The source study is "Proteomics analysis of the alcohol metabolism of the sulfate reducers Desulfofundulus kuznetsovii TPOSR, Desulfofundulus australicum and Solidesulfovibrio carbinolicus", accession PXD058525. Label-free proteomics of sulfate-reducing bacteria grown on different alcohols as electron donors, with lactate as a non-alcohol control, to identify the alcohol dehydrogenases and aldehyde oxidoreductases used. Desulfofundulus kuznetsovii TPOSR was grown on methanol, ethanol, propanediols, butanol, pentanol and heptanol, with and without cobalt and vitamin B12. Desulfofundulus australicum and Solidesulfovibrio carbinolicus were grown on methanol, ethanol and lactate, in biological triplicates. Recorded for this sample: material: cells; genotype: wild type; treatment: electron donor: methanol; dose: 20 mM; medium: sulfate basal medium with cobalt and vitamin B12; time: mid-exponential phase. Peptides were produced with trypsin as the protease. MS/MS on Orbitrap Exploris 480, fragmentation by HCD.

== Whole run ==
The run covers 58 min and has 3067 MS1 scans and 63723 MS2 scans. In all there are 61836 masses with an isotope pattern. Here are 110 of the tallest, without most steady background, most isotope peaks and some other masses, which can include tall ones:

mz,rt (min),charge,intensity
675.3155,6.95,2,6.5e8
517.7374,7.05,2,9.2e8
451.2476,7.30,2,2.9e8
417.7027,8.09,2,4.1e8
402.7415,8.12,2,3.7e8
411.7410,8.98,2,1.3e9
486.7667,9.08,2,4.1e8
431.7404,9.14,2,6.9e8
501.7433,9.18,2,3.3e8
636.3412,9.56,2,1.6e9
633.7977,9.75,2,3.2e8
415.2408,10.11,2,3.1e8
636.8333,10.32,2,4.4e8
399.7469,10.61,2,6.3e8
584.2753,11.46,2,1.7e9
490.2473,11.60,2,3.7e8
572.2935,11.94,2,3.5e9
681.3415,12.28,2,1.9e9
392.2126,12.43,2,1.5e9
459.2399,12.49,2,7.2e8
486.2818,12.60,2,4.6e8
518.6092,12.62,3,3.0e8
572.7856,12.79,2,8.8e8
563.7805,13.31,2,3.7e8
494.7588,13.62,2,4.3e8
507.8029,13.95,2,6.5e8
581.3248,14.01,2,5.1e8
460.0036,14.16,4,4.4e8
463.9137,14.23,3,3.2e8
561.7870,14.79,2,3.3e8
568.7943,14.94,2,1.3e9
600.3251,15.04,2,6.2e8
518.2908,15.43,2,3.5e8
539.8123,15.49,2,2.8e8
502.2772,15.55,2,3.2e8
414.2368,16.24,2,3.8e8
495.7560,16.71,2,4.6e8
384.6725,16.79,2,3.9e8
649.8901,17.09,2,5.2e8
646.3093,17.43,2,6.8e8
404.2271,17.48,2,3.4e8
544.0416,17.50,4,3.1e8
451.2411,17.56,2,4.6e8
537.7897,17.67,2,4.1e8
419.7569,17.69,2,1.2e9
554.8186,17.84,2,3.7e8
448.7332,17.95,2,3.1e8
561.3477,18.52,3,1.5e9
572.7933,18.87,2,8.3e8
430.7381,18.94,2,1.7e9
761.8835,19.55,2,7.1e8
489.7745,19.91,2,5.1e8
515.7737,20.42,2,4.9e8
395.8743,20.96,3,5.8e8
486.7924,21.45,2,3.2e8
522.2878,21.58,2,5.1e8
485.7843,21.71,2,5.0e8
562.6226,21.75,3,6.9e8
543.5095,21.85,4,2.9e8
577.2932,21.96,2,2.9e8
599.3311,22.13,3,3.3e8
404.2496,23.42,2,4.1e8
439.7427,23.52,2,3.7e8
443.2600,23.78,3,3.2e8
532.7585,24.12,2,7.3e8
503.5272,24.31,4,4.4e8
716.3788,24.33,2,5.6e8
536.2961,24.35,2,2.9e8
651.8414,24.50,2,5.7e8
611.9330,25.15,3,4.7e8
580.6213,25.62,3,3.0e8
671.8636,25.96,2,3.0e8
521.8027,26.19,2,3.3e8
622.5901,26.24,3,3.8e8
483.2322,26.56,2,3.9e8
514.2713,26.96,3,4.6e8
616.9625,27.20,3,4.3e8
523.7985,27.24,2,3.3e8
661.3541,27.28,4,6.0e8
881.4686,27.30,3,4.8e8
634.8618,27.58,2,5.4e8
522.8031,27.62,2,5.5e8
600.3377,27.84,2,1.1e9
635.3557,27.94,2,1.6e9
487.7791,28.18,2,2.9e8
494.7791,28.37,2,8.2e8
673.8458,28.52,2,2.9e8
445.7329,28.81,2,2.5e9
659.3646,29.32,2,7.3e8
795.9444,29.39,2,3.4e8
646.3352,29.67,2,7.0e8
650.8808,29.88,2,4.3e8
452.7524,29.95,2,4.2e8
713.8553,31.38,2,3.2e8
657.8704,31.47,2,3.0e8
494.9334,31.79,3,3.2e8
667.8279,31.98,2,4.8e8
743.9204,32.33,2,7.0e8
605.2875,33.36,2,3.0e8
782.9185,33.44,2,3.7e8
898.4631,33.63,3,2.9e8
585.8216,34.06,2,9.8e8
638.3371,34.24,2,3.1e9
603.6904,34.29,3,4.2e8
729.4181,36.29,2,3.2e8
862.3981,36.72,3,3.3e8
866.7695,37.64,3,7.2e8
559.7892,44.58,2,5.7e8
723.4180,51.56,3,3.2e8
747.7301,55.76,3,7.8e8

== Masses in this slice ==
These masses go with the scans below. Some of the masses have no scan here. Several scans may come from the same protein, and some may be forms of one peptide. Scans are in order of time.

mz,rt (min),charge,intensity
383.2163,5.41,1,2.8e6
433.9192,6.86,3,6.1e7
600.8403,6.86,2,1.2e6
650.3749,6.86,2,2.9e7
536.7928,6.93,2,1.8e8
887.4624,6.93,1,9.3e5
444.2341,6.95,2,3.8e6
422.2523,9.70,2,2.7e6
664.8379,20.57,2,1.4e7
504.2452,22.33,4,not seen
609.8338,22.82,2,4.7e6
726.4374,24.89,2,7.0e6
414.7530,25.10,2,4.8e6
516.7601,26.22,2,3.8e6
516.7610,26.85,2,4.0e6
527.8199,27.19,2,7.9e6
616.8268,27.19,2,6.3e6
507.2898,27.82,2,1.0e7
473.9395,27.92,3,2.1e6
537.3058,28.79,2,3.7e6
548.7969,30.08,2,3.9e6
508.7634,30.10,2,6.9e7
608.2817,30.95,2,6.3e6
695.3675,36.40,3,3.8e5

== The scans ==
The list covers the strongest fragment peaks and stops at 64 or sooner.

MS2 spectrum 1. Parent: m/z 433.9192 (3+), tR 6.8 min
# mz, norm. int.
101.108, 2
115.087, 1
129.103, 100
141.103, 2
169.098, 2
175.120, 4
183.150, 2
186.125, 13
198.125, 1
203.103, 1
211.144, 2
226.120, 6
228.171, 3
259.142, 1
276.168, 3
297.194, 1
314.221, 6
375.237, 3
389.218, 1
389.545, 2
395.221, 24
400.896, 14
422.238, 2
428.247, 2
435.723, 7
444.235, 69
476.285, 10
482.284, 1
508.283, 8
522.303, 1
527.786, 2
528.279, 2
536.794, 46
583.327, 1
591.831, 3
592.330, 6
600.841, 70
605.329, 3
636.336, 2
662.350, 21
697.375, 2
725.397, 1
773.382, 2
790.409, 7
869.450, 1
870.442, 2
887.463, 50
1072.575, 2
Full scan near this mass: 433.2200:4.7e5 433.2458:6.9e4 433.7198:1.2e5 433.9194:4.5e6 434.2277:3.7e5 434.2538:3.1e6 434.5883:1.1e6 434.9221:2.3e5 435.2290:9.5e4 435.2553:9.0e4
Annotation: 101.108 (imm(K)) | 175.120 (y1) | 186.125 (internal-KG) | 198.125 (internal-PQ-CO) | 211.144 (b2-NH3) | 226.120 (internal-PQ) | 228.171 (b2) | 259.142 (y2-NH3) | 276.168 (y2) | 314.221 (internal-KGK) | 375.237 (y3) | 400.896 (y11 3+) | 428.247 (precursor-NH3 3+) | 435.723 (y8-NH3 2+) | 444.235 (y8 2+) | 476.285 (y4) | 508.283 (y9 2+) | 527.786 (y10-H2O 2+) | 528.279 (y10-NH3 2+) | 536.794 (y10 2+) | 591.831 (y11-H2O 2+) | 592.330 (y11-NH3 2+) | 600.841 (y11 2+) | 605.329 (y5) | 662.350 (y6) | 773.382 (y7-NH3) | 790.409 (y7) | 869.450 (y8-H2O) | 870.442 (y8-NH3) | 887.463 (y8) | 1072.575 (y10)
Possible identities:
1. VKGKPQGETVTR - almost certain
Source protein: NADH-quinone oxidoreductase subunit D (C3Y92_19015, A0A4P6HQX4, Solidesulfovibrio carbinolicus)

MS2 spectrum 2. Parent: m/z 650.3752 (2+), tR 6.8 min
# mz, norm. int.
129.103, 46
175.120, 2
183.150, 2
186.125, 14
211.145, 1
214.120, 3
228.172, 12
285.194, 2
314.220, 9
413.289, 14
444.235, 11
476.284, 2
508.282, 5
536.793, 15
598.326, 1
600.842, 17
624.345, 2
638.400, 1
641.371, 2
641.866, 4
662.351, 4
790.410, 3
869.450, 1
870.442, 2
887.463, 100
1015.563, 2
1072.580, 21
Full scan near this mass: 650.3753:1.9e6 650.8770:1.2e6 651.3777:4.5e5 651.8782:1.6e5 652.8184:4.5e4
The same neutral mass as scan 1, at another charge and at about the same time. Shared peaks include scan 1's y6, y7, y8, y8 2+, y9 2+, y10, y10 2+ and y11 2+.
Annotation: 175.120 (y1) | 186.125 (internal-KG) | 211.145 (b2-NH3) | 228.172 (b2) | 285.194 (b3) | 314.220 (internal-KGK) | 413.289 (b4) | 444.235 (y8 2+) | 476.284 (y4) | 508.282 (y9 2+) | 536.793 (y10 2+) | 600.842 (y11 2+) | 638.400 (b6) | 641.371 (precursor-H2O 2+) | 641.866 (precursor-NH3 2+) | 662.351 (y6) | 790.410 (y7) | 869.450 (y8-H2O) | 870.442 (y8-NH3) | 887.463 (y8) | 1015.563 (y9) | 1072.580 (y10)
Possible identities:
1. VKGKPQGETVTR - almost certain
Source protein: NADH-quinone oxidoreductase subunit D (C3Y92_19015, A0A4P6HQX4, Solidesulfovibrio carbinolicus)

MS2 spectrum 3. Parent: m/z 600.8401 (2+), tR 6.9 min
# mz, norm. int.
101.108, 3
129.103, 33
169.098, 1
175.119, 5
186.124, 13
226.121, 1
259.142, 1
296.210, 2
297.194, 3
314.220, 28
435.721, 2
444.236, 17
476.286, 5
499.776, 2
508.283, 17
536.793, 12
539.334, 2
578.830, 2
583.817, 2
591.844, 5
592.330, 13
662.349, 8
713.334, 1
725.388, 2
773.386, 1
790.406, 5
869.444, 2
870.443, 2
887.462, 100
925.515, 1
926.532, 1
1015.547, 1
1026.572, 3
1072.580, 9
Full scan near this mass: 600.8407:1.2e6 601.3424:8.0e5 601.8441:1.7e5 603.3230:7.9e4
Against scan 1, the neutral mass is about 99.07 Da lighter. The two peak together, so the shorter may have broken off the longer in the ion source. Recurring here: scan 1's y4, y6, y7, y8, y8 2+, y9 2+, y10 and y10 2+.
Annotation: 101.108 (a1) | 169.098 (b2-NH3) | 175.119 (y1) | 186.124 (b2) | 226.121 (internal-PQ) | 259.142 (y2-NH3) | 296.210 (b3-H2O) | 297.194 (b3-NH3) | 314.220 (b3) | 435.721 (y8-NH3 2+) | 444.236 (y8 2+) | 476.286 (y4) | 508.283 (y9 2+) | 536.793 (y10 2+) | 539.334 (b5) | 592.330 (precursor-NH3 2+) | 662.349 (y6) | 773.386 (y7-NH3) | 790.406 (y7) | 869.444 (y8-H2O) | 870.443 (y8-NH3) | 887.462 (y8) | 925.515 (b9) | 1015.547 (y9) | 1026.572 (b10) | 1072.580 (y10)
Possible identities:
1. KGKPQGETVTR - almost certain
Source protein: NADH-quinone oxidoreductase subunit D (C3Y92_19015, A0A4P6HQX4, Solidesulfovibrio carbinolicus)

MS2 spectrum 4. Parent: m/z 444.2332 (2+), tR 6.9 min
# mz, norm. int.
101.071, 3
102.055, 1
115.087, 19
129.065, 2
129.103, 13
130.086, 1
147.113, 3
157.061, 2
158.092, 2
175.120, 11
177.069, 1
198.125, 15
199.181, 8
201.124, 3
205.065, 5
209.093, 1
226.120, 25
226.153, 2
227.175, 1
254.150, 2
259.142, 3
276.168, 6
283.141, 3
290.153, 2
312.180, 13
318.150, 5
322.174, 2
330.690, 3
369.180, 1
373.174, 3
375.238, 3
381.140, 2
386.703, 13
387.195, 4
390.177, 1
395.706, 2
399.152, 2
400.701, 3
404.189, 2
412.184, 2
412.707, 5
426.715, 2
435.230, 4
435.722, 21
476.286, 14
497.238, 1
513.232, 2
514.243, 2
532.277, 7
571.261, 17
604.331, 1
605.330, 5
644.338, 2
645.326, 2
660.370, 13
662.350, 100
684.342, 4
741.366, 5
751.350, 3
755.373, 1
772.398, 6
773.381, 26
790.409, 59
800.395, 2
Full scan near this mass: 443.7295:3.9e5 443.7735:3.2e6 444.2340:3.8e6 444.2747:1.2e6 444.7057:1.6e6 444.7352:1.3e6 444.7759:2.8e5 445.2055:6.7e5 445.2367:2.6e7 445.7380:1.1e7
Compared with scan 3, the neutral mass is about 313.21 Da lighter. Shared peaks include that scan's y1, y4, y6 and y7. Moved by the same mass: that scan's b5 to 226.120 (b2 here).
Annotation: 101.071 (imm(Q)) | 102.055 (imm(E)) | 158.092 (y1-NH3) | 175.120 (y1) | 198.125 (a2) | 201.124 (internal-TV) | 209.093 (b2-NH3) | 226.120 (b2) | 259.142 (y2-NH3) | 276.168 (y2) | 283.141 (b3) | 375.238 (y3) | 386.703 (y7-H2O 2+) | 387.195 (y7-NH3 2+) | 395.706 (y7 2+) | 412.184 (b4) | 435.230 (precursor-H2O 2+) | 435.722 (precursor-NH3 2+) | 476.286 (y4) | 513.232 (b5) | 605.330 (y5) | 644.338 (y6-H2O) | 645.326 (y6-NH3) | 662.350 (y6) | 772.398 (y7-H2O) | 773.381 (y7-NH3) | 790.409 (y7)
Possible identities:
1. PQGETVTR - almost certain
Source protein: NADH-quinone oxidoreductase subunit D (C3Y92_19015, A0A4P6HQX4, Solidesulfovibrio carbinolicus)

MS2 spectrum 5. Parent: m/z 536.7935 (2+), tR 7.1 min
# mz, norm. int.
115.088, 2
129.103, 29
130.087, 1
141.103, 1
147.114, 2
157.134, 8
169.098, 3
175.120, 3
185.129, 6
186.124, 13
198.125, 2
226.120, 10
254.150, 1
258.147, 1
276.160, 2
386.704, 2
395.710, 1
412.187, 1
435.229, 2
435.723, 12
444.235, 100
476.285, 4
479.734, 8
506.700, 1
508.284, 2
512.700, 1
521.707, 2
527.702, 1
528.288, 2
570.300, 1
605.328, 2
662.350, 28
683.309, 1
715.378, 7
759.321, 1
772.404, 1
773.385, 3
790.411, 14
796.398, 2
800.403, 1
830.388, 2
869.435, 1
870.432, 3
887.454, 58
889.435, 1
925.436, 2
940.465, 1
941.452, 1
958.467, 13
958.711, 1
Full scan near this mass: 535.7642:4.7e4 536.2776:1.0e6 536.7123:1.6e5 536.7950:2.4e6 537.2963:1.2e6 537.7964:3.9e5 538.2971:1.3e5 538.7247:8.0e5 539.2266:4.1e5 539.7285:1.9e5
Against scan 3, this peptide measures about 128.09 Da lighter. Recurring here: that scan's y1, y4, y6, y7, y8, y8 2+ and y9 2+. Shifted by that mass: scan 3's b3 to 186.124 (b2 here).
Annotation: 169.098 (b2-NH3) | 175.120 (y1) | 186.124 (b2) | 226.120 (b5-NH3 2+) | 386.704 (y7-H2O 2+) | 395.710 (y7 2+) | 412.187 (internal-PQGE) | 435.229 (y8-H2O 2+) | 435.723 (y8-NH3 2+) | 444.235 (y8 2+) | 476.285 (y4) | 508.284 (y9 2+) | 605.328 (y5) | 662.350 (y6) | 772.404 (y7-H2O) | 773.385 (y7-NH3) | 790.411 (y7) | 870.432 (y8-NH3) | 887.454 (y8)
Possible identities:
1. GKPQGETVTR - almost certain
Source protein: NADH-quinone oxidoreductase subunit D (C3Y92_19015, A0A4P6HQX4, Solidesulfovibrio carbinolicus)

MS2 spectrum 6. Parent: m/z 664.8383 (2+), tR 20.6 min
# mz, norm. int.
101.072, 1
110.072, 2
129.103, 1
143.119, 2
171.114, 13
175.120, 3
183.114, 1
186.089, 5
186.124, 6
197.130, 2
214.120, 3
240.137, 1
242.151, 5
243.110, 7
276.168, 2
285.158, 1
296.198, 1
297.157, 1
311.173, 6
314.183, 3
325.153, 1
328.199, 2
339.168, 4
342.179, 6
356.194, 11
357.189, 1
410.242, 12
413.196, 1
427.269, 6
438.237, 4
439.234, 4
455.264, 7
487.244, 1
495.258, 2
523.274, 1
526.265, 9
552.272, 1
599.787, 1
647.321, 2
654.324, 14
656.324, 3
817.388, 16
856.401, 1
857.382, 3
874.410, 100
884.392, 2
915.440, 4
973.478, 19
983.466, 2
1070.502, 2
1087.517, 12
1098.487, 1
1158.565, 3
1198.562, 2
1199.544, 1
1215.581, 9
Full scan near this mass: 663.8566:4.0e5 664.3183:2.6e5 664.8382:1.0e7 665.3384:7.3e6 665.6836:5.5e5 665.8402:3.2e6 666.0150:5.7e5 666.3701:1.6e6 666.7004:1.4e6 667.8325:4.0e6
Annotation: 101.072 (imm(Q)) | 143.119 (a2) | 171.114 (b2) | 175.120 (y1) | 186.089 (internal-AN) | 186.124 (internal-NV-CO) | 214.120 (internal-NV) | 242.151 (b3) | 243.110 (internal-GAN) | 276.168 (y2) | 285.158 (internal-ANV) | 328.199 (a4) | 339.168 (b4-NH3) | 342.179 (internal-GANV) | 356.194 (b4) | 427.269 (a5) | 438.237 (b5-NH3) | 439.234 (y3) | 455.264 (b5) | 487.244 (y8 2+) | 495.258 (b6-NH3) | 526.265 (y4) | 599.787 (y11-NH3 2+) | 654.324 (y5) | 656.324 (precursor-NH3 2+) | 817.388 (y6) | 856.401 (y7-H2O) | 857.382 (y7-NH3) | 874.410 (y7) | 973.478 (y8) | 1070.502 (y9-NH3) | 1087.517 (y9) | 1158.565 (y10) | 1198.562 (y11-NH3) | 1215.581 (y11)
Possible identities:
1. LGANVGYQSYTR - almost certain
Source protein: DUF1134 domain-containing protein (C3Y92_00190, A0A4P6HHC2, Solidesulfovibrio carbinolicus)

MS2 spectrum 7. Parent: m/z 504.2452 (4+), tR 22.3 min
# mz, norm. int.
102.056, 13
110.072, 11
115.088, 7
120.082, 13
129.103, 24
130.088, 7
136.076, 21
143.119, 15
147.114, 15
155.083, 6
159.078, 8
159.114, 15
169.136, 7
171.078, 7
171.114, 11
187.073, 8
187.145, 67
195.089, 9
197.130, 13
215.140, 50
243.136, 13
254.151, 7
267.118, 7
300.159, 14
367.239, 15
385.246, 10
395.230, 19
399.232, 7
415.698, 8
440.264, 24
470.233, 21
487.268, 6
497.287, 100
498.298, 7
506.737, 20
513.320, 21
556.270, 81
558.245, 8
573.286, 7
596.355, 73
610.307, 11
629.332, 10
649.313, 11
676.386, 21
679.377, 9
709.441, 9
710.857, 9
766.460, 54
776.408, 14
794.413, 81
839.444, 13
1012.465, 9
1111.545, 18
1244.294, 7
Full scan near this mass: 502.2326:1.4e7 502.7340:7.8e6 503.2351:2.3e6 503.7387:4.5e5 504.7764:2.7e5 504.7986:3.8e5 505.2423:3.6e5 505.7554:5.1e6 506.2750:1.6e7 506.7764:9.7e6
Annotation: 102.056 (imm(E)) | 110.072 (imm(H)) | 136.076 (imm(Y)) | 159.078 (a2) | 187.073 (b2) | 300.159 (b3) | 415.698 (y7 2+) | 558.245 (y4) | 629.332 (y11 2+) | 710.857 (y12 2+)
Possible identities:
1. GELMYYLKADGSKHMDR - highly likely
Source protein: NADH-quinone oxidoreductase subunit D (C3Y92_19015, A0A4P6HQX4, Solidesulfovibrio carbinolicus)
Probably co-isolated: EIGLVGPPAR (2+), giving 243.136 (b2) | 440.264 (y4) | 497.287 (y5) | 596.355 (y6) | 709.441 (y7) | 766.460 (y8)

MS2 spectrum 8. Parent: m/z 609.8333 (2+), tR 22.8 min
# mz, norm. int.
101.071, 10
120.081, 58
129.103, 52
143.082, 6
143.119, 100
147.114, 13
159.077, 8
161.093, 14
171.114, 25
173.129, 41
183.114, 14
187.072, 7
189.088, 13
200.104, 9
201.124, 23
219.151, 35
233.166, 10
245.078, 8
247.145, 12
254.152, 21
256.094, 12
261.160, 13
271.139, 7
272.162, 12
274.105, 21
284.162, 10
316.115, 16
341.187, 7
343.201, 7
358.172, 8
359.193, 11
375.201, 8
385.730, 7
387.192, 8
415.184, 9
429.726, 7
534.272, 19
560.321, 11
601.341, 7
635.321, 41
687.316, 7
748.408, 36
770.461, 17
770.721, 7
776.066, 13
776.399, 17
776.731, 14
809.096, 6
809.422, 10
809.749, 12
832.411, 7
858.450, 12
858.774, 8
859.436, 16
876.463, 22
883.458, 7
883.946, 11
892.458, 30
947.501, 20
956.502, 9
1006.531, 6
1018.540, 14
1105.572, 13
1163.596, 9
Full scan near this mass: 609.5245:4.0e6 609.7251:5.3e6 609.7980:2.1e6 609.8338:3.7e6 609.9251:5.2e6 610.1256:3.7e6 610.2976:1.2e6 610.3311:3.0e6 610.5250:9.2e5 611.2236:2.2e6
Annotation: 101.071 (imm(Q)) | 129.103 (y1-H2O) | 147.114 (y1) | 173.129 (a2) | 183.114 (b2-H2O) | 201.124 (b2) | 254.152 (b3-H2O) | 271.139 (internal-AAQ) | 272.162 (b3) | 343.201 (b4) | 358.172 (internal-SAAQ) | 429.726 (y8-H2O 2+) | 534.272 (y5) | 635.321 (y6) | 748.408 (y7) | 858.450 (y8-H2O) | 859.436 (y8-NH3) | 876.463 (y8) | 947.501 (y9) | 1018.540 (y10) | 1105.572 (y11)
Possible identities:
1. LSAAQITGMQAK - almost certain
Source protein: Sel1 repeat family protein (C3Y92_10485, A0A4P6HNL4, Solidesulfovibrio carbinolicus)

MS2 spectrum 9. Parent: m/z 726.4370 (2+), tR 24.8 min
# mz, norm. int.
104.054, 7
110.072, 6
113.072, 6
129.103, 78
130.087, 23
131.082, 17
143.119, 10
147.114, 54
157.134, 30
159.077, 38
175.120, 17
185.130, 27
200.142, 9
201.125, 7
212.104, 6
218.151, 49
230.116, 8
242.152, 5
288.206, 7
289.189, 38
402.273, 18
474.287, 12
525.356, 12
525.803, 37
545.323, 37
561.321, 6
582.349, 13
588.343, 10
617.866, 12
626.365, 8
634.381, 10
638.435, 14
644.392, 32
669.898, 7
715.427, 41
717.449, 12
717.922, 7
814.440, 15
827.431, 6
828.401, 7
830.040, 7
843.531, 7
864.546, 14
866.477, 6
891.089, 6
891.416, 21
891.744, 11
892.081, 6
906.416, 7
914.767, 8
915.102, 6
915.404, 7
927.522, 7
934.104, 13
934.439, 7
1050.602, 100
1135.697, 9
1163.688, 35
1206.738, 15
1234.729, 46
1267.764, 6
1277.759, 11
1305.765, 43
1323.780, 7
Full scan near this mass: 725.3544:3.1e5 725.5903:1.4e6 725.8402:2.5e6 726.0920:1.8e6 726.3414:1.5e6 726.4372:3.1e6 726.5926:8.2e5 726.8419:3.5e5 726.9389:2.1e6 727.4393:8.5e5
Annotation: 129.103 (y1-H2O) | 130.087 (y1-NH3) | 147.114 (y1) | 157.134 (a2) | 185.130 (b2) | 200.142 (y2-H2O) | 201.125 (y2-NH3) | 218.151 (y2) | 289.189 (y3) | 402.273 (y4) | 525.356 (b5) | 525.803 (b10 2+) | 582.349 (b11 2+) | 588.343 (y6) | 617.866 (b12 2+) | 634.381 (y12 2+) | 638.435 (b6) | 669.898 (y13 2+) | 717.922 (precursor-NH3 2+) | 814.440 (y8) | 864.546 (b8) | 927.522 (y9) | 1050.602 (b10) | 1135.697 (a11) | 1163.688 (b11) | 1206.738 (a12) | 1234.729 (b12) | 1267.764 (y12) | 1305.765 (b13)
Possible identities:
1. LAIARLPEGEIAAK - almost certain
Source protein: NADH-quinone oxidoreductase subunit D (C3Y92_19015, A0A4P6HQX4, Solidesulfovibrio carbinolicus)

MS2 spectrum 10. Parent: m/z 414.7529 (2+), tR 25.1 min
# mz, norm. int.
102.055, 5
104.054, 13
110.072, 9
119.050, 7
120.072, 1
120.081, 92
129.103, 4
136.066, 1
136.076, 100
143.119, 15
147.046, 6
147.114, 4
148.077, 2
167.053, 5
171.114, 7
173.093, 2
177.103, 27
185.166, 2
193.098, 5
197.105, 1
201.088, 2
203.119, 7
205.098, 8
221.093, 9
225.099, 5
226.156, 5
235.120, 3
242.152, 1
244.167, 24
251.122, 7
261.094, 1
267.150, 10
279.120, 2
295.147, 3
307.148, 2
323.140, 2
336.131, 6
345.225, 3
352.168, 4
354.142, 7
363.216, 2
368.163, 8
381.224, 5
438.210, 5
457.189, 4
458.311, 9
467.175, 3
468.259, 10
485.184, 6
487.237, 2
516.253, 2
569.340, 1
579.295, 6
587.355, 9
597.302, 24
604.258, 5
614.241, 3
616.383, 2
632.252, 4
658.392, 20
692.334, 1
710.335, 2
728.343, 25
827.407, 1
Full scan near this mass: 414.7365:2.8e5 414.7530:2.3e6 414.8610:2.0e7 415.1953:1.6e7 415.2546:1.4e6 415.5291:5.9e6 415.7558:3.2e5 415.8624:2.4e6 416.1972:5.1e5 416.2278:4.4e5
Annotation: 102.055 (imm(E)) | 143.119 (a2) | 171.114 (b2) | 242.152 (b3) | 345.225 (y3) | 458.311 (y4) | 569.340 (y5-H2O) | 587.355 (y5) | 658.392 (y6)
Possible identities:
1. GLAELVAR - about even
Source protein: DUF1134 domain-containing protein (C3Y92_00190, A0A4P6HHC2, Solidesulfovibrio carbinolicus), if the peptide is right
Probably co-isolated: YGFFMESHPK (3+), giving 147.114 (y1) | 221.093 (b2) | 244.167 (y2) | 368.163 (b3) | 381.224 (y3) | 468.259 (y4) | 597.302 (y5) | 728.343 (y6)

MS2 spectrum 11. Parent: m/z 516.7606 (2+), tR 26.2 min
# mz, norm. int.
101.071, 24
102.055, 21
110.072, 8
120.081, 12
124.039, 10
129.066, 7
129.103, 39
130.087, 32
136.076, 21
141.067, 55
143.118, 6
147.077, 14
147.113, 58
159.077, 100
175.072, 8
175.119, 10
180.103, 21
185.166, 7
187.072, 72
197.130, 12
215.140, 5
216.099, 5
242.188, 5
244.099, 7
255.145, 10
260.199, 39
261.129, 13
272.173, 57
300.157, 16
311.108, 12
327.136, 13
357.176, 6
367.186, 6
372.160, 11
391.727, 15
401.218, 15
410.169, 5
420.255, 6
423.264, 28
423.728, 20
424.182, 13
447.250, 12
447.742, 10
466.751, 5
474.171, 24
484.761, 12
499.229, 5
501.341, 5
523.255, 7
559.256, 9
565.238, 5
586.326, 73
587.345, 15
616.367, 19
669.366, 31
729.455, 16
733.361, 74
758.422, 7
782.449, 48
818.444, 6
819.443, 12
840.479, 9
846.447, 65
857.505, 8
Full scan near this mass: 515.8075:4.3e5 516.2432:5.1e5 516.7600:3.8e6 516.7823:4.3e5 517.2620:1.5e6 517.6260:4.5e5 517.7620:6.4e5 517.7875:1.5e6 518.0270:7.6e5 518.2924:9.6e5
Annotation: 102.055 (imm(E)) | 129.103 (y1-H2O) | 130.087 (y1-NH3) | 136.076 (imm(Y)) | 147.113 (y1) | 159.077 (a2) | 187.072 (b2) | 242.188 (y2-H2O) | 260.199 (y2) | 261.129 (internal-LM(ox)) | 300.157 (b3) | 311.108 (internal-M(ox)Y) | 327.136 (internal-YY) | 367.186 (y5 2+) | 391.727 (y6-CH4SO 2+) | 423.264 (y3) | 423.728 (y6 2+) | 474.171 (internal-M(ox)YY) | 484.761 (precursor-CH4SO 2+) | 586.326 (y4) | 669.366 (y5-CH4SO) | 733.361 (y5) | 782.449 (y6-CH4SO) | 846.447 (y6)
Possible identities:
1. GELM(ox)YYLK - almost certain
Source protein: NADH-quinone oxidoreductase subunit D (C3Y92_19015, A0A4P6HQX4, Solidesulfovibrio carbinolicus)

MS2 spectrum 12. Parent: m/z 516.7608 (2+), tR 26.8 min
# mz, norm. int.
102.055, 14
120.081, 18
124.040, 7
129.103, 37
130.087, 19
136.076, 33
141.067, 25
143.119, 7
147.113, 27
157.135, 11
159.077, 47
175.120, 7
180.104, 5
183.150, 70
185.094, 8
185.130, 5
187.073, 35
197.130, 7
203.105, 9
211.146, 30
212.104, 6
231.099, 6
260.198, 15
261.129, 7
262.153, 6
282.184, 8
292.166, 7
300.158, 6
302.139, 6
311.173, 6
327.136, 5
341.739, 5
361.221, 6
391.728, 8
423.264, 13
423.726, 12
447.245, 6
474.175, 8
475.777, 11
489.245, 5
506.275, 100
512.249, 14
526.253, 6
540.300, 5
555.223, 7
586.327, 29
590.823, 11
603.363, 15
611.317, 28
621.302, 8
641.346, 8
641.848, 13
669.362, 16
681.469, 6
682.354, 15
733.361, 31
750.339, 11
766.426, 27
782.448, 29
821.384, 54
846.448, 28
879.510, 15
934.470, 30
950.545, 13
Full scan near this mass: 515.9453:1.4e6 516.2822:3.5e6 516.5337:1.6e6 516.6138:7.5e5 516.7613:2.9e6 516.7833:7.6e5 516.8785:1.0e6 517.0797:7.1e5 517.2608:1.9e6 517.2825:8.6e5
The same precursor as scan 11. The peaks in common include that scan's b3, y1, y2, y3, y4, y5, y6 and y6 2+.
Annotation: 102.055 (imm(E)) | 129.103 (y1-H2O) | 130.087 (y1-NH3) | 136.076 (imm(Y)) | 147.113 (y1) | 159.077 (a2) | 187.073 (b2) | 260.198 (y2) | 300.158 (b3) | 391.728 (y6-CH4SO 2+) | 423.264 (y3) | 423.726 (y6 2+) | 474.175 (internal-M(ox)YY) | 586.327 (y4) | 669.362 (y5-CH4SO) | 733.361 (y5) | 782.448 (y6-CH4SO) | 846.448 (y6)
Possible identities:
1. GELM(ox)YYLK - almost certain
Source protein: NADH-quinone oxidoreductase subunit D (C3Y92_19015, A0A4P6HQX4, Solidesulfovibrio carbinolicus)
Probably co-isolated: DGKPNVAVTTEALYNKVSR (4+), giving 175.120 (y1) | 262.153 (y2) | 361.221 (y3) | 512.249 (b5) | 603.363 (y5) | 611.317 (b6) | 682.354 (b7) | 766.426 (y6) | 879.510 (y7) | 950.545 (y8)

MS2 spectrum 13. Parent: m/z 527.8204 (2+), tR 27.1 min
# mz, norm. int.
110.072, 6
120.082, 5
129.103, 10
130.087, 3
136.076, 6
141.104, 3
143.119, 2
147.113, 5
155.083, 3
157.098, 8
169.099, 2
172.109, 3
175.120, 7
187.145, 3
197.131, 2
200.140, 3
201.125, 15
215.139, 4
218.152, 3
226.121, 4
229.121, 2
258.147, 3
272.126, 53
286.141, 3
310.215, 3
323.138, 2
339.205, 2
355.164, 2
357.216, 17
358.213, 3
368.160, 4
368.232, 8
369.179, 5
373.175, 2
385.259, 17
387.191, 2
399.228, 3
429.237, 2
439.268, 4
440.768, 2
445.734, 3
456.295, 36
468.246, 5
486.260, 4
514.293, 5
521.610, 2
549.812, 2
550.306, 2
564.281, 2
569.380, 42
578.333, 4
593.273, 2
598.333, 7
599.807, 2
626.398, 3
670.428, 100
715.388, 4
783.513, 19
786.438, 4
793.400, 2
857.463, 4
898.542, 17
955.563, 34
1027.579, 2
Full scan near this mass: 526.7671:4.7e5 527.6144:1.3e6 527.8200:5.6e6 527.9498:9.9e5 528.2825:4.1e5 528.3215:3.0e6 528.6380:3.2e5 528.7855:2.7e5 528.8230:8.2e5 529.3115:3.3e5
Annotation: 129.103 (a2) | 141.104 (internal-AP-CO) | 157.098 (b2) | 169.099 (internal-AP) | 175.120 (y1) | 187.145 (internal-IT-CO) | 197.131 (internal-IT-H2O) | 201.125 (internal-DI-CO) | 215.139 (internal-IT) | 229.121 (internal-DI) | 272.126 (b3) | 286.141 (internal-GDI) | 368.232 (y3-NH3) | 385.259 (y3) | 387.191 (internal-GDIT) | 439.268 (y4-NH3) | 440.768 (y8-H2O 2+) | 456.295 (y4) | 468.246 (b5-H2O) | 486.260 (b5) | 569.380 (y5) | 670.428 (y6) | 783.513 (y7) | 898.542 (y8) | 955.563 (y9)
Possible identities:
1. VGDITLAPIR - almost certain
Source protein: DUF1134 domain-containing protein (C3Y92_00190, A0A4P6HHC2, Solidesulfovibrio carbinolicus)

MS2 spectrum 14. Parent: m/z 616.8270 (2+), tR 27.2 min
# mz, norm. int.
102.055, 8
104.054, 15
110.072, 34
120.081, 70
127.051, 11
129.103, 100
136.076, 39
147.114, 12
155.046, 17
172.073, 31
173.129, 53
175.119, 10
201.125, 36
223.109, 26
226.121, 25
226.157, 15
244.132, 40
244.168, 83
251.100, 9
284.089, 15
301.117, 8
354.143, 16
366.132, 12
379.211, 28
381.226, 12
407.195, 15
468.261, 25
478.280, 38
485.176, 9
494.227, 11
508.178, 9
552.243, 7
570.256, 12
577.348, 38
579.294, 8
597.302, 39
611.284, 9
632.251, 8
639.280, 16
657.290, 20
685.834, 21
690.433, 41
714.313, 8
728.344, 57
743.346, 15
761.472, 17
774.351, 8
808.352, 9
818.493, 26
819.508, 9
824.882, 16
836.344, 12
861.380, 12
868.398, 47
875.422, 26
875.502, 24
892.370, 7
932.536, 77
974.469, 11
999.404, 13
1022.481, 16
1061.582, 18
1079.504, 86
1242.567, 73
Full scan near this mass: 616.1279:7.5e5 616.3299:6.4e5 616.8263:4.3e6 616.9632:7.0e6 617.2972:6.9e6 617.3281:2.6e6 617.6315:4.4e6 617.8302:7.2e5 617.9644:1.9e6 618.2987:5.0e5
Annotation: 102.055 (imm(E)) | 120.081 (imm(F)) | 155.046 (b2-NH3) | 172.073 (b2) | 175.119 (y1) | 284.089 (b3-NH3) | 301.117 (b3) | 379.211 (y3) | 478.280 (y4) | 577.348 (y5) | 639.280 (b8-NH3) | 690.433 (y6) | 761.472 (y7) | 818.493 (y8) | 932.536 (y10) | 1061.582 (y11)
Possible identities:
1. GNEGGGALVVGFR - almost certain
Source protein: DUF1134 domain-containing protein (C3Y92_00190, A0A4P6HHC2, Solidesulfovibrio carbinolicus)
Probably co-isolated: ISYDKYGFFMESHPK (3+), giving 147.114 (y1) | 201.125 (b2) | 244.168 (y2) | 381.226 (y3) | 468.261 (y4) | 597.302 (y5) | 728.344 (y6) | 974.469 (b8) | 1022.481 (y8) | 1079.504 (y9) | 1242.567 (y10)

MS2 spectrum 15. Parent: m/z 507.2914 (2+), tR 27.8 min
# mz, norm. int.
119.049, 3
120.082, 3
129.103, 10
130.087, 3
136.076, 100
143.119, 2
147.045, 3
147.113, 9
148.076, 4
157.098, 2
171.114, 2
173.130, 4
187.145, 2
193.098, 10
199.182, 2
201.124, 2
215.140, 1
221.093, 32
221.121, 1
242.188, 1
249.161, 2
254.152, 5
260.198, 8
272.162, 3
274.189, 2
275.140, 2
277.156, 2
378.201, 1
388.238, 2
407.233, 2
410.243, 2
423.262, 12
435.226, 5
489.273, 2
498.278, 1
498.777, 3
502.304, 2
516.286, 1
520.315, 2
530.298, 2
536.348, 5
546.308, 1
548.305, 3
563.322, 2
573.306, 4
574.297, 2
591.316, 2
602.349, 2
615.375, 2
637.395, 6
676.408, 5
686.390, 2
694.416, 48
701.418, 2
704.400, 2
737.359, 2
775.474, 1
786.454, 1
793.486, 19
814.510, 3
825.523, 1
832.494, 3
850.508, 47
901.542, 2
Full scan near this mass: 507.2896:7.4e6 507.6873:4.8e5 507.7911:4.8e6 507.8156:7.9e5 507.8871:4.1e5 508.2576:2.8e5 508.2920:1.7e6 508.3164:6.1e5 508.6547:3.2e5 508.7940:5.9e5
Annotation: 129.103 (y1-H2O) | 130.087 (y1-NH3) | 136.076 (imm(Y)) | 147.113 (y1) | 157.098 (internal-GV) | 187.145 (internal-TL-CO) | 193.098 (a2) | 215.140 (internal-TL) | 221.093 (b2) | 242.188 (y2-H2O) | 249.161 (internal-LY-CO) | 254.152 (internal-GTL-H2O) | 260.198 (y2) | 272.162 (internal-GTL) | 277.156 (internal-LY) | 378.201 (internal-TLY) | 388.238 (y7-H2O 2+) | 423.262 (y3) | 435.226 (internal-GTLY) | 498.777 (precursor-NH3 2+) | 536.348 (y4) | 563.322 (a6) | 573.306 (b6-H2O) | 591.316 (b6) | 637.395 (y5) | 676.408 (y6-H2O) | 694.416 (y6) | 775.474 (y7-H2O) | 793.486 (y7) | 832.494 (y8-H2O) | 850.508 (y8)
Possible identities:
1. YGVGTLYLK - almost certain
Source protein: DUF1134 domain-containing protein (C3Y92_00190, A0A4P6HHC2, Solidesulfovibrio carbinolicus)
Probably co-isolated: TVIVLDNLK (2+), giving 201.124 (b2) | 489.273 (y4) | 602.349 (y5) | 701.418 (y6) | 814.510 (y7)

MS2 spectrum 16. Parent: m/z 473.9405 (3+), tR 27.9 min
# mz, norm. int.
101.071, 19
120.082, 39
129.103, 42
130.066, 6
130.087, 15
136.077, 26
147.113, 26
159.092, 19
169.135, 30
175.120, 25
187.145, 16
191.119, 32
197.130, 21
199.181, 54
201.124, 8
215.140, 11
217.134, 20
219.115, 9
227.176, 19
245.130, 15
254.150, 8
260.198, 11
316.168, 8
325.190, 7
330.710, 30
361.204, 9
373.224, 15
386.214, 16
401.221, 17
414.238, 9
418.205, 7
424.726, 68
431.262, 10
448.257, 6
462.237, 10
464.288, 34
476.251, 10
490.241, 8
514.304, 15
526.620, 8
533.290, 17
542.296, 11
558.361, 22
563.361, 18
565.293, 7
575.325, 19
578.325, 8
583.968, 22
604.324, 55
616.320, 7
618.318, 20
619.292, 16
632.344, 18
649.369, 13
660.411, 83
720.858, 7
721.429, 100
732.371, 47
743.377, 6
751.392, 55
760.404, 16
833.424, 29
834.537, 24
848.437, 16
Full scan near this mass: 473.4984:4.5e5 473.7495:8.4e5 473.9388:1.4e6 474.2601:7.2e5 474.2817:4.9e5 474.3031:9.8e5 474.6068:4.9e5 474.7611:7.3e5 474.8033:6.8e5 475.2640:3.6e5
Annotation: 101.071 (imm(Q)) | 120.082 (imm(F)) | 129.103 (y1-H2O) | 130.087 (y1-NH3) | 147.113 (y1) | 191.119 (a2) | 219.115 (b2) | 254.150 (internal-PVG) | 260.198 (y2) | 325.190 (internal-QPV) | 330.710 (y6 2+) | 401.221 (internal-PVGF) | 414.238 (internal-KDLG) | 462.237 (b4) | 464.288 (y4) | 514.304 (internal-PVGFI) | 563.361 (y5) | 575.325 (b5) | 632.344 (b6) | 660.411 (y6) | 743.377 (b7-NH3) | 760.404 (b7)
Possible identities:
1. AFKDLGQPVGFIK - almost certain
Source protein: DUF1134 domain-containing protein (C3Y92_00190, A0A4P6HHC2, Solidesulfovibrio carbinolicus)

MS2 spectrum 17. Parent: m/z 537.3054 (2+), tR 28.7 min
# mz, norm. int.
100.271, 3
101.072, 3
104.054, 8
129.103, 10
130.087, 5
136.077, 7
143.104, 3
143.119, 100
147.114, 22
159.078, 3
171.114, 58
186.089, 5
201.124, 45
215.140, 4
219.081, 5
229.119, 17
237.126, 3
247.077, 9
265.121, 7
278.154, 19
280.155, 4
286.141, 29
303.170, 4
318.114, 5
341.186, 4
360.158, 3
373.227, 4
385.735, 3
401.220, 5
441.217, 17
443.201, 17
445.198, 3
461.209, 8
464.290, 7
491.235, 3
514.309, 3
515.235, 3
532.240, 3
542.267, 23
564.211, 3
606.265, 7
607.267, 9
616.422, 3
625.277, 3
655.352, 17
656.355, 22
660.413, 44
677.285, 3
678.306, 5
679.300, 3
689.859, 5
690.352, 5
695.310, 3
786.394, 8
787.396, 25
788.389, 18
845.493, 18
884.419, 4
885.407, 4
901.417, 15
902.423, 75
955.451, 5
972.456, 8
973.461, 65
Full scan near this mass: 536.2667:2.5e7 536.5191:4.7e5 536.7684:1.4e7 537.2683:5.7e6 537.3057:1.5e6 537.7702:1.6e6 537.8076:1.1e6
Compared with scan 16, this peptide measures about 346.20 Da lighter. Shared peaks include that scan's y1, y4 and y6. Moved by the same mass: scan 16's b5 to 229.119 (b2 here), b6 to 286.141 (b3 here).
Annotation: 101.072 (imm(Q)) | 129.103 (y1-H2O) | 130.087 (y1-NH3) | 147.114 (y1) | 201.124 (a2) | 229.119 (b2) | 286.141 (b3) | 401.220 (internal-PVGF) | 464.290 (y4) | 514.309 (internal-PVGFI) | 660.413 (y6) | 845.493 (y8)
Possible identities:
1. DLGQPVGFIK - almost certain
Source protein: DUF1134 domain-containing protein (C3Y92_00190, A0A4P6HHC2, Solidesulfovibrio carbinolicus)
Probably co-isolated: VADMLTYMK (2+), giving 171.114 (b2) | 278.154 (y2) | 441.217 (y3) | 542.267 (y4) | 655.352 (y5) | 786.394 (y6) | 901.417 (y7) | 972.456 (y8)

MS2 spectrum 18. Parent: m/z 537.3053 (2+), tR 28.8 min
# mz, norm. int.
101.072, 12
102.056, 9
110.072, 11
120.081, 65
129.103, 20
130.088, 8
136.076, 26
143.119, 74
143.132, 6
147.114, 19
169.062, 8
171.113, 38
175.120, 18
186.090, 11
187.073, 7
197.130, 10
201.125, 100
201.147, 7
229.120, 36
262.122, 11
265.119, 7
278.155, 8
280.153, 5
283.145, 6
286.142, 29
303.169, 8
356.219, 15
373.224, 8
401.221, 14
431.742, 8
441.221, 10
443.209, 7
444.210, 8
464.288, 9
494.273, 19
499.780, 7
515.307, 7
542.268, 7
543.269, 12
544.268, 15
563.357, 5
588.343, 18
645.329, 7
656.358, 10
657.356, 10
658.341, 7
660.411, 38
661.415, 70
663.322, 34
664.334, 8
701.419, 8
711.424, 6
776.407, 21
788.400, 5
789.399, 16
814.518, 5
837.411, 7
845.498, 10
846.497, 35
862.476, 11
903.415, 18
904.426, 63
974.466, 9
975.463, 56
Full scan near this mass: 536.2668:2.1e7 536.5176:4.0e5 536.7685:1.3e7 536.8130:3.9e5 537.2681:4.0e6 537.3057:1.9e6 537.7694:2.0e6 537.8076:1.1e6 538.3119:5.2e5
The same precursor as scan 17 and at about the same time. Recurring here: scan 17's b2, b3, y1, y4, y6 and y8.
Annotation: 101.072 (imm(Q)) | 120.081 (imm(F)) | 129.103 (y1-H2O) | 130.088 (y1-NH3) | 147.114 (y1) | 201.125 (a2) | 229.120 (b2) | 286.142 (b3) | 401.221 (internal-PVGF) | 464.288 (y4) | 563.357 (y5) | 660.411 (y6) | 845.498 (y8)
Possible identities:
1. DLGQPVGFIK - almost certain
Source protein: DUF1134 domain-containing protein (C3Y92_00190, A0A4P6HHC2, Solidesulfovibrio carbinolicus)

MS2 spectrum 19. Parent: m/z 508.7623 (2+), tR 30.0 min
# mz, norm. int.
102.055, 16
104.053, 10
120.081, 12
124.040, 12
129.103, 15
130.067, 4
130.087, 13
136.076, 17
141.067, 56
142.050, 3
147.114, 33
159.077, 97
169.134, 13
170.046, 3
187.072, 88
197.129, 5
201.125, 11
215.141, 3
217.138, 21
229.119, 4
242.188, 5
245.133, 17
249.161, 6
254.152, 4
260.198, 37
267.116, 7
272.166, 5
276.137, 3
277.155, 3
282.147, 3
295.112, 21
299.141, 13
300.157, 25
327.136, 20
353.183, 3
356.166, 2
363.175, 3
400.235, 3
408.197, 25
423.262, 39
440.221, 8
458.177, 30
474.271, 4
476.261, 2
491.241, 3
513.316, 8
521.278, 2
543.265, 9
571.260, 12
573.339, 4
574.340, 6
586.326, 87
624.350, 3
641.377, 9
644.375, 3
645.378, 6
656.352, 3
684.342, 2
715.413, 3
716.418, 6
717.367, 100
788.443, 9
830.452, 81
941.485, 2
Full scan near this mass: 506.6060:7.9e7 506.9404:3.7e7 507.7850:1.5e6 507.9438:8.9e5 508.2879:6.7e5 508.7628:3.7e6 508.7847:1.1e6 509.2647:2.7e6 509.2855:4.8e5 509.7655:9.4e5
Compared with scan 11, the neutral mass is about 16.00 Da lighter. Recurring here: scan 11's b2, b3, y1, y2, y3 and y4. Moved by the same mass: scan 11's y5 to 717.367, y6 to 830.452.
Annotation: 102.055 (imm(E)) | 104.053 (imm(M)) | 129.103 (y1-H2O) | 130.087 (y1-NH3) | 136.076 (imm(Y)) | 147.114 (y1) | 159.077 (a2) | 187.072 (b2) | 217.138 (internal-LM-CO) | 242.188 (y2-H2O) | 245.133 (internal-LM) | 249.161 (internal-YL-CO) | 260.198 (y2) | 267.116 (internal-MY-CO) | 277.155 (internal-YL) | 282.147 (b3-H2O) | 295.112 (internal-MY) | 299.141 (internal-YY-CO) | 300.157 (b3) | 327.136 (internal-YY) | 408.197 (internal-LMY) | 423.262 (y3) | 440.221 (internal-YYL) | 458.177 (internal-MYY) | 571.260 (internal-LMYY) | 586.326 (y4) | 717.367 (y5) | 830.452 (y6) | 941.485 (y7-H2O)
Possible identities:
1. GELMYYLK - almost certain
Source protein: NADH-quinone oxidoreductase subunit D (C3Y92_19015, A0A4P6HQX4, Solidesulfovibrio carbinolicus)
Probably co-isolated: DLFQIQPR (2+), giving 229.119 (b2) | 400.235 (y3) | 513.316 (y4) | 641.377 (y5) | 788.443 (y6)

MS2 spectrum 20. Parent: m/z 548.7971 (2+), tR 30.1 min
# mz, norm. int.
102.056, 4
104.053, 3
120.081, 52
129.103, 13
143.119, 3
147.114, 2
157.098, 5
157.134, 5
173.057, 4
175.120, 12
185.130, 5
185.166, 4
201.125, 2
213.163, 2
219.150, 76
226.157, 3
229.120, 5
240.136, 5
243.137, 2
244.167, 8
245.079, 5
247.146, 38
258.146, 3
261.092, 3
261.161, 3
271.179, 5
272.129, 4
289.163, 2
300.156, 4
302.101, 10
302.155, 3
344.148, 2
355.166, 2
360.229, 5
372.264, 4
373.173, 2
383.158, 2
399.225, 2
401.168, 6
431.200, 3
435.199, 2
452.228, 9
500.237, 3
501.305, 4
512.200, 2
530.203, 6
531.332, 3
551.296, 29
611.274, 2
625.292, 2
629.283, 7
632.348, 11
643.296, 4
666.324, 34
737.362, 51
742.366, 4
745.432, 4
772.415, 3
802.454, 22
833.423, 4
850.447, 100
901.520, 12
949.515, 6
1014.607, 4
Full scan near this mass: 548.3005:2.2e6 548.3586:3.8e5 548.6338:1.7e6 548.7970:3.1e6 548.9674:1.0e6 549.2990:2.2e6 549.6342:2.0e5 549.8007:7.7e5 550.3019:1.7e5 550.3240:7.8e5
Annotation: 120.081 (imm(F)) | 157.134 (internal-LA-CO) | 175.120 (y1) | 185.130 (internal-LA) | 185.166 (internal-VL-CO) | 213.163 (internal-VL) | 219.150 (a2) | 247.146 (b2) | 289.163 (y2) | 300.156 (internal-LAD) | 360.229 (b3) | 399.225 (internal-VLAD) | 435.199 (y3-NH3) | 452.228 (y3) | 551.296 (y4) | 666.324 (y5) | 737.362 (y6) | 833.423 (y7-NH3) | 850.447 (y7) | 949.515 (y8)
Possible identities:
1. FVLADVYNR - almost certain
Source protein: Sel1 repeat family protein (C3Y92_10485, A0A4P6HNL4, Solidesulfovibrio carbinolicus)

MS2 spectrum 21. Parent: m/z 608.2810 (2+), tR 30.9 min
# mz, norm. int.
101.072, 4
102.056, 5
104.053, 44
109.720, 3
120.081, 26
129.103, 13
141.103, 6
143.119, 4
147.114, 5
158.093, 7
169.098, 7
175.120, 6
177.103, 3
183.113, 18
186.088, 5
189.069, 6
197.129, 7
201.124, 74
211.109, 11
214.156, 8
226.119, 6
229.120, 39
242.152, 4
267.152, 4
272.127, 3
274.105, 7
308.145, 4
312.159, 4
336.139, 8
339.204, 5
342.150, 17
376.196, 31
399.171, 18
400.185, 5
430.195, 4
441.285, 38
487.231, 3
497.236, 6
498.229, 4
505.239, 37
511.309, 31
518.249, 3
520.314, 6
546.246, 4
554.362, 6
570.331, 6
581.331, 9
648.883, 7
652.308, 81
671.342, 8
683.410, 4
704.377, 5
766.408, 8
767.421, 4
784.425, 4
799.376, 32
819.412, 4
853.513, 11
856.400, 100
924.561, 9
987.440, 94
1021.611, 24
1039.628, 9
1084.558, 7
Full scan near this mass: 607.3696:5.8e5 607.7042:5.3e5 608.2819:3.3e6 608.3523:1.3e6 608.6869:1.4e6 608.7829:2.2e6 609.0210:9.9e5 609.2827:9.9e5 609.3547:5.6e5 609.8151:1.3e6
Annotation: 102.056 (a1) | 104.053 (imm(M)) | 120.081 (imm(F)) | 158.093 (y1-NH3) | 175.120 (y1) | 189.069 (internal-MG) | 201.124 (a2) | 211.109 (b2-H2O) | 229.120 (b2) | 336.139 (internal-MGF) | 342.150 (b3-H2O) | 376.196 (y4) | 399.171 (b4-H2O) | 487.231 (y5-H2O) | 505.239 (y5) | 546.246 (b5-H2O) | 652.308 (y6) | 799.376 (y7) | 856.400 (y8) | 987.440 (y9)
Possible identities:
1. EVMGFFEGGSR - almost certain
Source protein: DUF1134 domain-containing protein (C3Y92_00190, A0A4P6HHC2, Solidesulfovibrio carbinolicus)

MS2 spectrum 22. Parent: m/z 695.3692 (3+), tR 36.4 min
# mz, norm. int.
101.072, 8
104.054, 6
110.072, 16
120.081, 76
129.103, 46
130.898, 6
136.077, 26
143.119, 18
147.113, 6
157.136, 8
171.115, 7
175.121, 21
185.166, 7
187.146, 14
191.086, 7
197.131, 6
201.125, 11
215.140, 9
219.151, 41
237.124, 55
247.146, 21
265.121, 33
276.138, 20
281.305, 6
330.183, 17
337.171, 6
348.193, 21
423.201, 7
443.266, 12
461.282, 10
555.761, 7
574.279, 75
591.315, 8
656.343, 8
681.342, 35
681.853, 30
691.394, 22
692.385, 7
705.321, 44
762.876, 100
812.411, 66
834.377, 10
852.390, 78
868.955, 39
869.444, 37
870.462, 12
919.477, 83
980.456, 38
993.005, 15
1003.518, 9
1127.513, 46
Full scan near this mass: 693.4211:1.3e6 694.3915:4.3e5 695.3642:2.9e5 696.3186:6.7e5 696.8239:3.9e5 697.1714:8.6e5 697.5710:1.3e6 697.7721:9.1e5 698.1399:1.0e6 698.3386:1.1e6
Annotation: 101.072 (imm(Q)) | 104.054 (imm(M)) | 120.081 (imm(F)) | 136.077 (imm(Y)) | 175.121 (y1) | 187.146 (internal-TL-CO) | 197.131 (internal-TL-H2O) | 215.140 (internal-TL) | 219.151 (a2) | 247.146 (b2) | 276.138 (internal-FQ) | 330.183 (b3-H2O) | 348.193 (b3) | 443.266 (b4-H2O) | 461.282 (b4) | 591.315 (b10 2+) | 681.342 (y11 2+) | 691.394 (y5) | 762.876 (y12 2+) | 812.411 (y13 2+) | 868.955 (y14 2+) | 919.477 (y15 2+) | 993.005 (y16 2+)
Possible identities:
1. VFTLVYGMNRPDQIFQR - almost certain
Source protein: DUF1134 domain-containing protein (C3Y92_00190, A0A4P6HHC2, Solidesulfovibrio carbinolicus)
Probably co-isolated: TYFQFMPNMGR (2+), giving 265.121 (b2) | 574.279 (y5) | 705.321 (y6) | 852.390 (y7) | 980.456 (y8) | 1127.513 (y9)

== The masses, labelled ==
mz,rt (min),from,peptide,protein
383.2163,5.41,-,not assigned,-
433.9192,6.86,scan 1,VKGKPQGETVTR,NADH-quinone oxidoreductase subunit D (A0A4P6HQX4)
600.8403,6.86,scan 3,KGKPQGETVTR,NADH-quinone oxidoreductase subunit D (A0A4P6HQX4)
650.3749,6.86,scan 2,VKGKPQGETVTR,NADH-quinone oxidoreductase subunit D (A0A4P6HQX4)
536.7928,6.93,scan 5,GKPQGETVTR,NADH-quinone oxidoreductase subunit D (A0A4P6HQX4)
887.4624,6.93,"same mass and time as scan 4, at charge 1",PQGETVTR,NADH-quinone oxidoreductase subunit D (A0A4P6HQX4)
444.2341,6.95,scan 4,PQGETVTR,NADH-quinone oxidoreductase subunit D (A0A4P6HQX4)
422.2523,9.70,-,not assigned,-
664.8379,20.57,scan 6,LGANVGYQSYTR,DUF1134 domain-containing protein (A0A4P6HHC2)
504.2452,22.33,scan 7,GELMYYLKADGSKHMDR,NADH-quinone oxidoreductase subunit D (A0A4P6HQX4)
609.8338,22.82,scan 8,LSAAQITGMQAK,Sel1 repeat family protein (A0A4P6HNL4)
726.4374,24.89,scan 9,LAIARLPEGEIAAK,NADH-quinone oxidoreductase subunit D (A0A4P6HQX4)
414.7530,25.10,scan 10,GLAELVAR (uncertain),"DUF1134 domain-containing protein (A0A4P6HHC2), if the peptide is right"
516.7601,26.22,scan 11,GELM(ox)YYLK,NADH-quinone oxidoreductase subunit D (A0A4P6HQX4)
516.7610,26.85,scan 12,GELM(ox)YYLK,NADH-quinone oxidoreductase subunit D (A0A4P6HQX4)
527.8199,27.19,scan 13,VGDITLAPIR,DUF1134 domain-containing protein (A0A4P6HHC2)
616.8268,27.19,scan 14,GNEGGGALVVGFR,DUF1134 domain-containing protein (A0A4P6HHC2)
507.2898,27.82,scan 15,YGVGTLYLK,DUF1134 domain-containing protein (A0A4P6HHC2)
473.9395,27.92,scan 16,AFKDLGQPVGFIK,DUF1134 domain-containing protein (A0A4P6HHC2)
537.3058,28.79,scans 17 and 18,DLGQPVGFIK,DUF1134 domain-containing protein (A0A4P6HHC2)
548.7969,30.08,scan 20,FVLADVYNR,Sel1 repeat family protein (A0A4P6HNL4)
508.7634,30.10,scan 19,GELMYYLK,NADH-quinone oxidoreductase subunit D (A0A4P6HQX4)
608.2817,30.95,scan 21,EVMGFFEGGSR,DUF1134 domain-containing protein (A0A4P6HHC2)
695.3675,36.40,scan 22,VFTLVYGMNRPDQIFQR,DUF1134 domain-containing protein (A0A4P6HHC2)

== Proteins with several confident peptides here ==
- Scans 1, 2, 3, 4, 5, 7, 9, 11, 12 and 19: 7 peptides of NADH-quinone oxidoreductase subunit D (C3Y92_19015, A0A4P6HQX4, Solidesulfovibrio carbinolicus). These scans cover residues 269-294 and 300-316 of its 358 residues.
- Scans 6, 13, 14, 15, 16, 17, 18, 21 and 22: 8 peptides of DUF1134 domain-containing protein (C3Y92_00190, A0A4P6HHC2, Solidesulfovibrio carbinolicus). These scans cover residues 176-186, 195-229, 254-270, 291-300 and 307-318 of its 325 residues. Scan 10 may belong here too.
- Scans 8 and 20: 2 peptides of Sel1 repeat family protein (C3Y92_10485, A0A4P6HNL4, Solidesulfovibrio carbinolicus). These scans cover residues 107-115 and 159-170 of its 182 residues.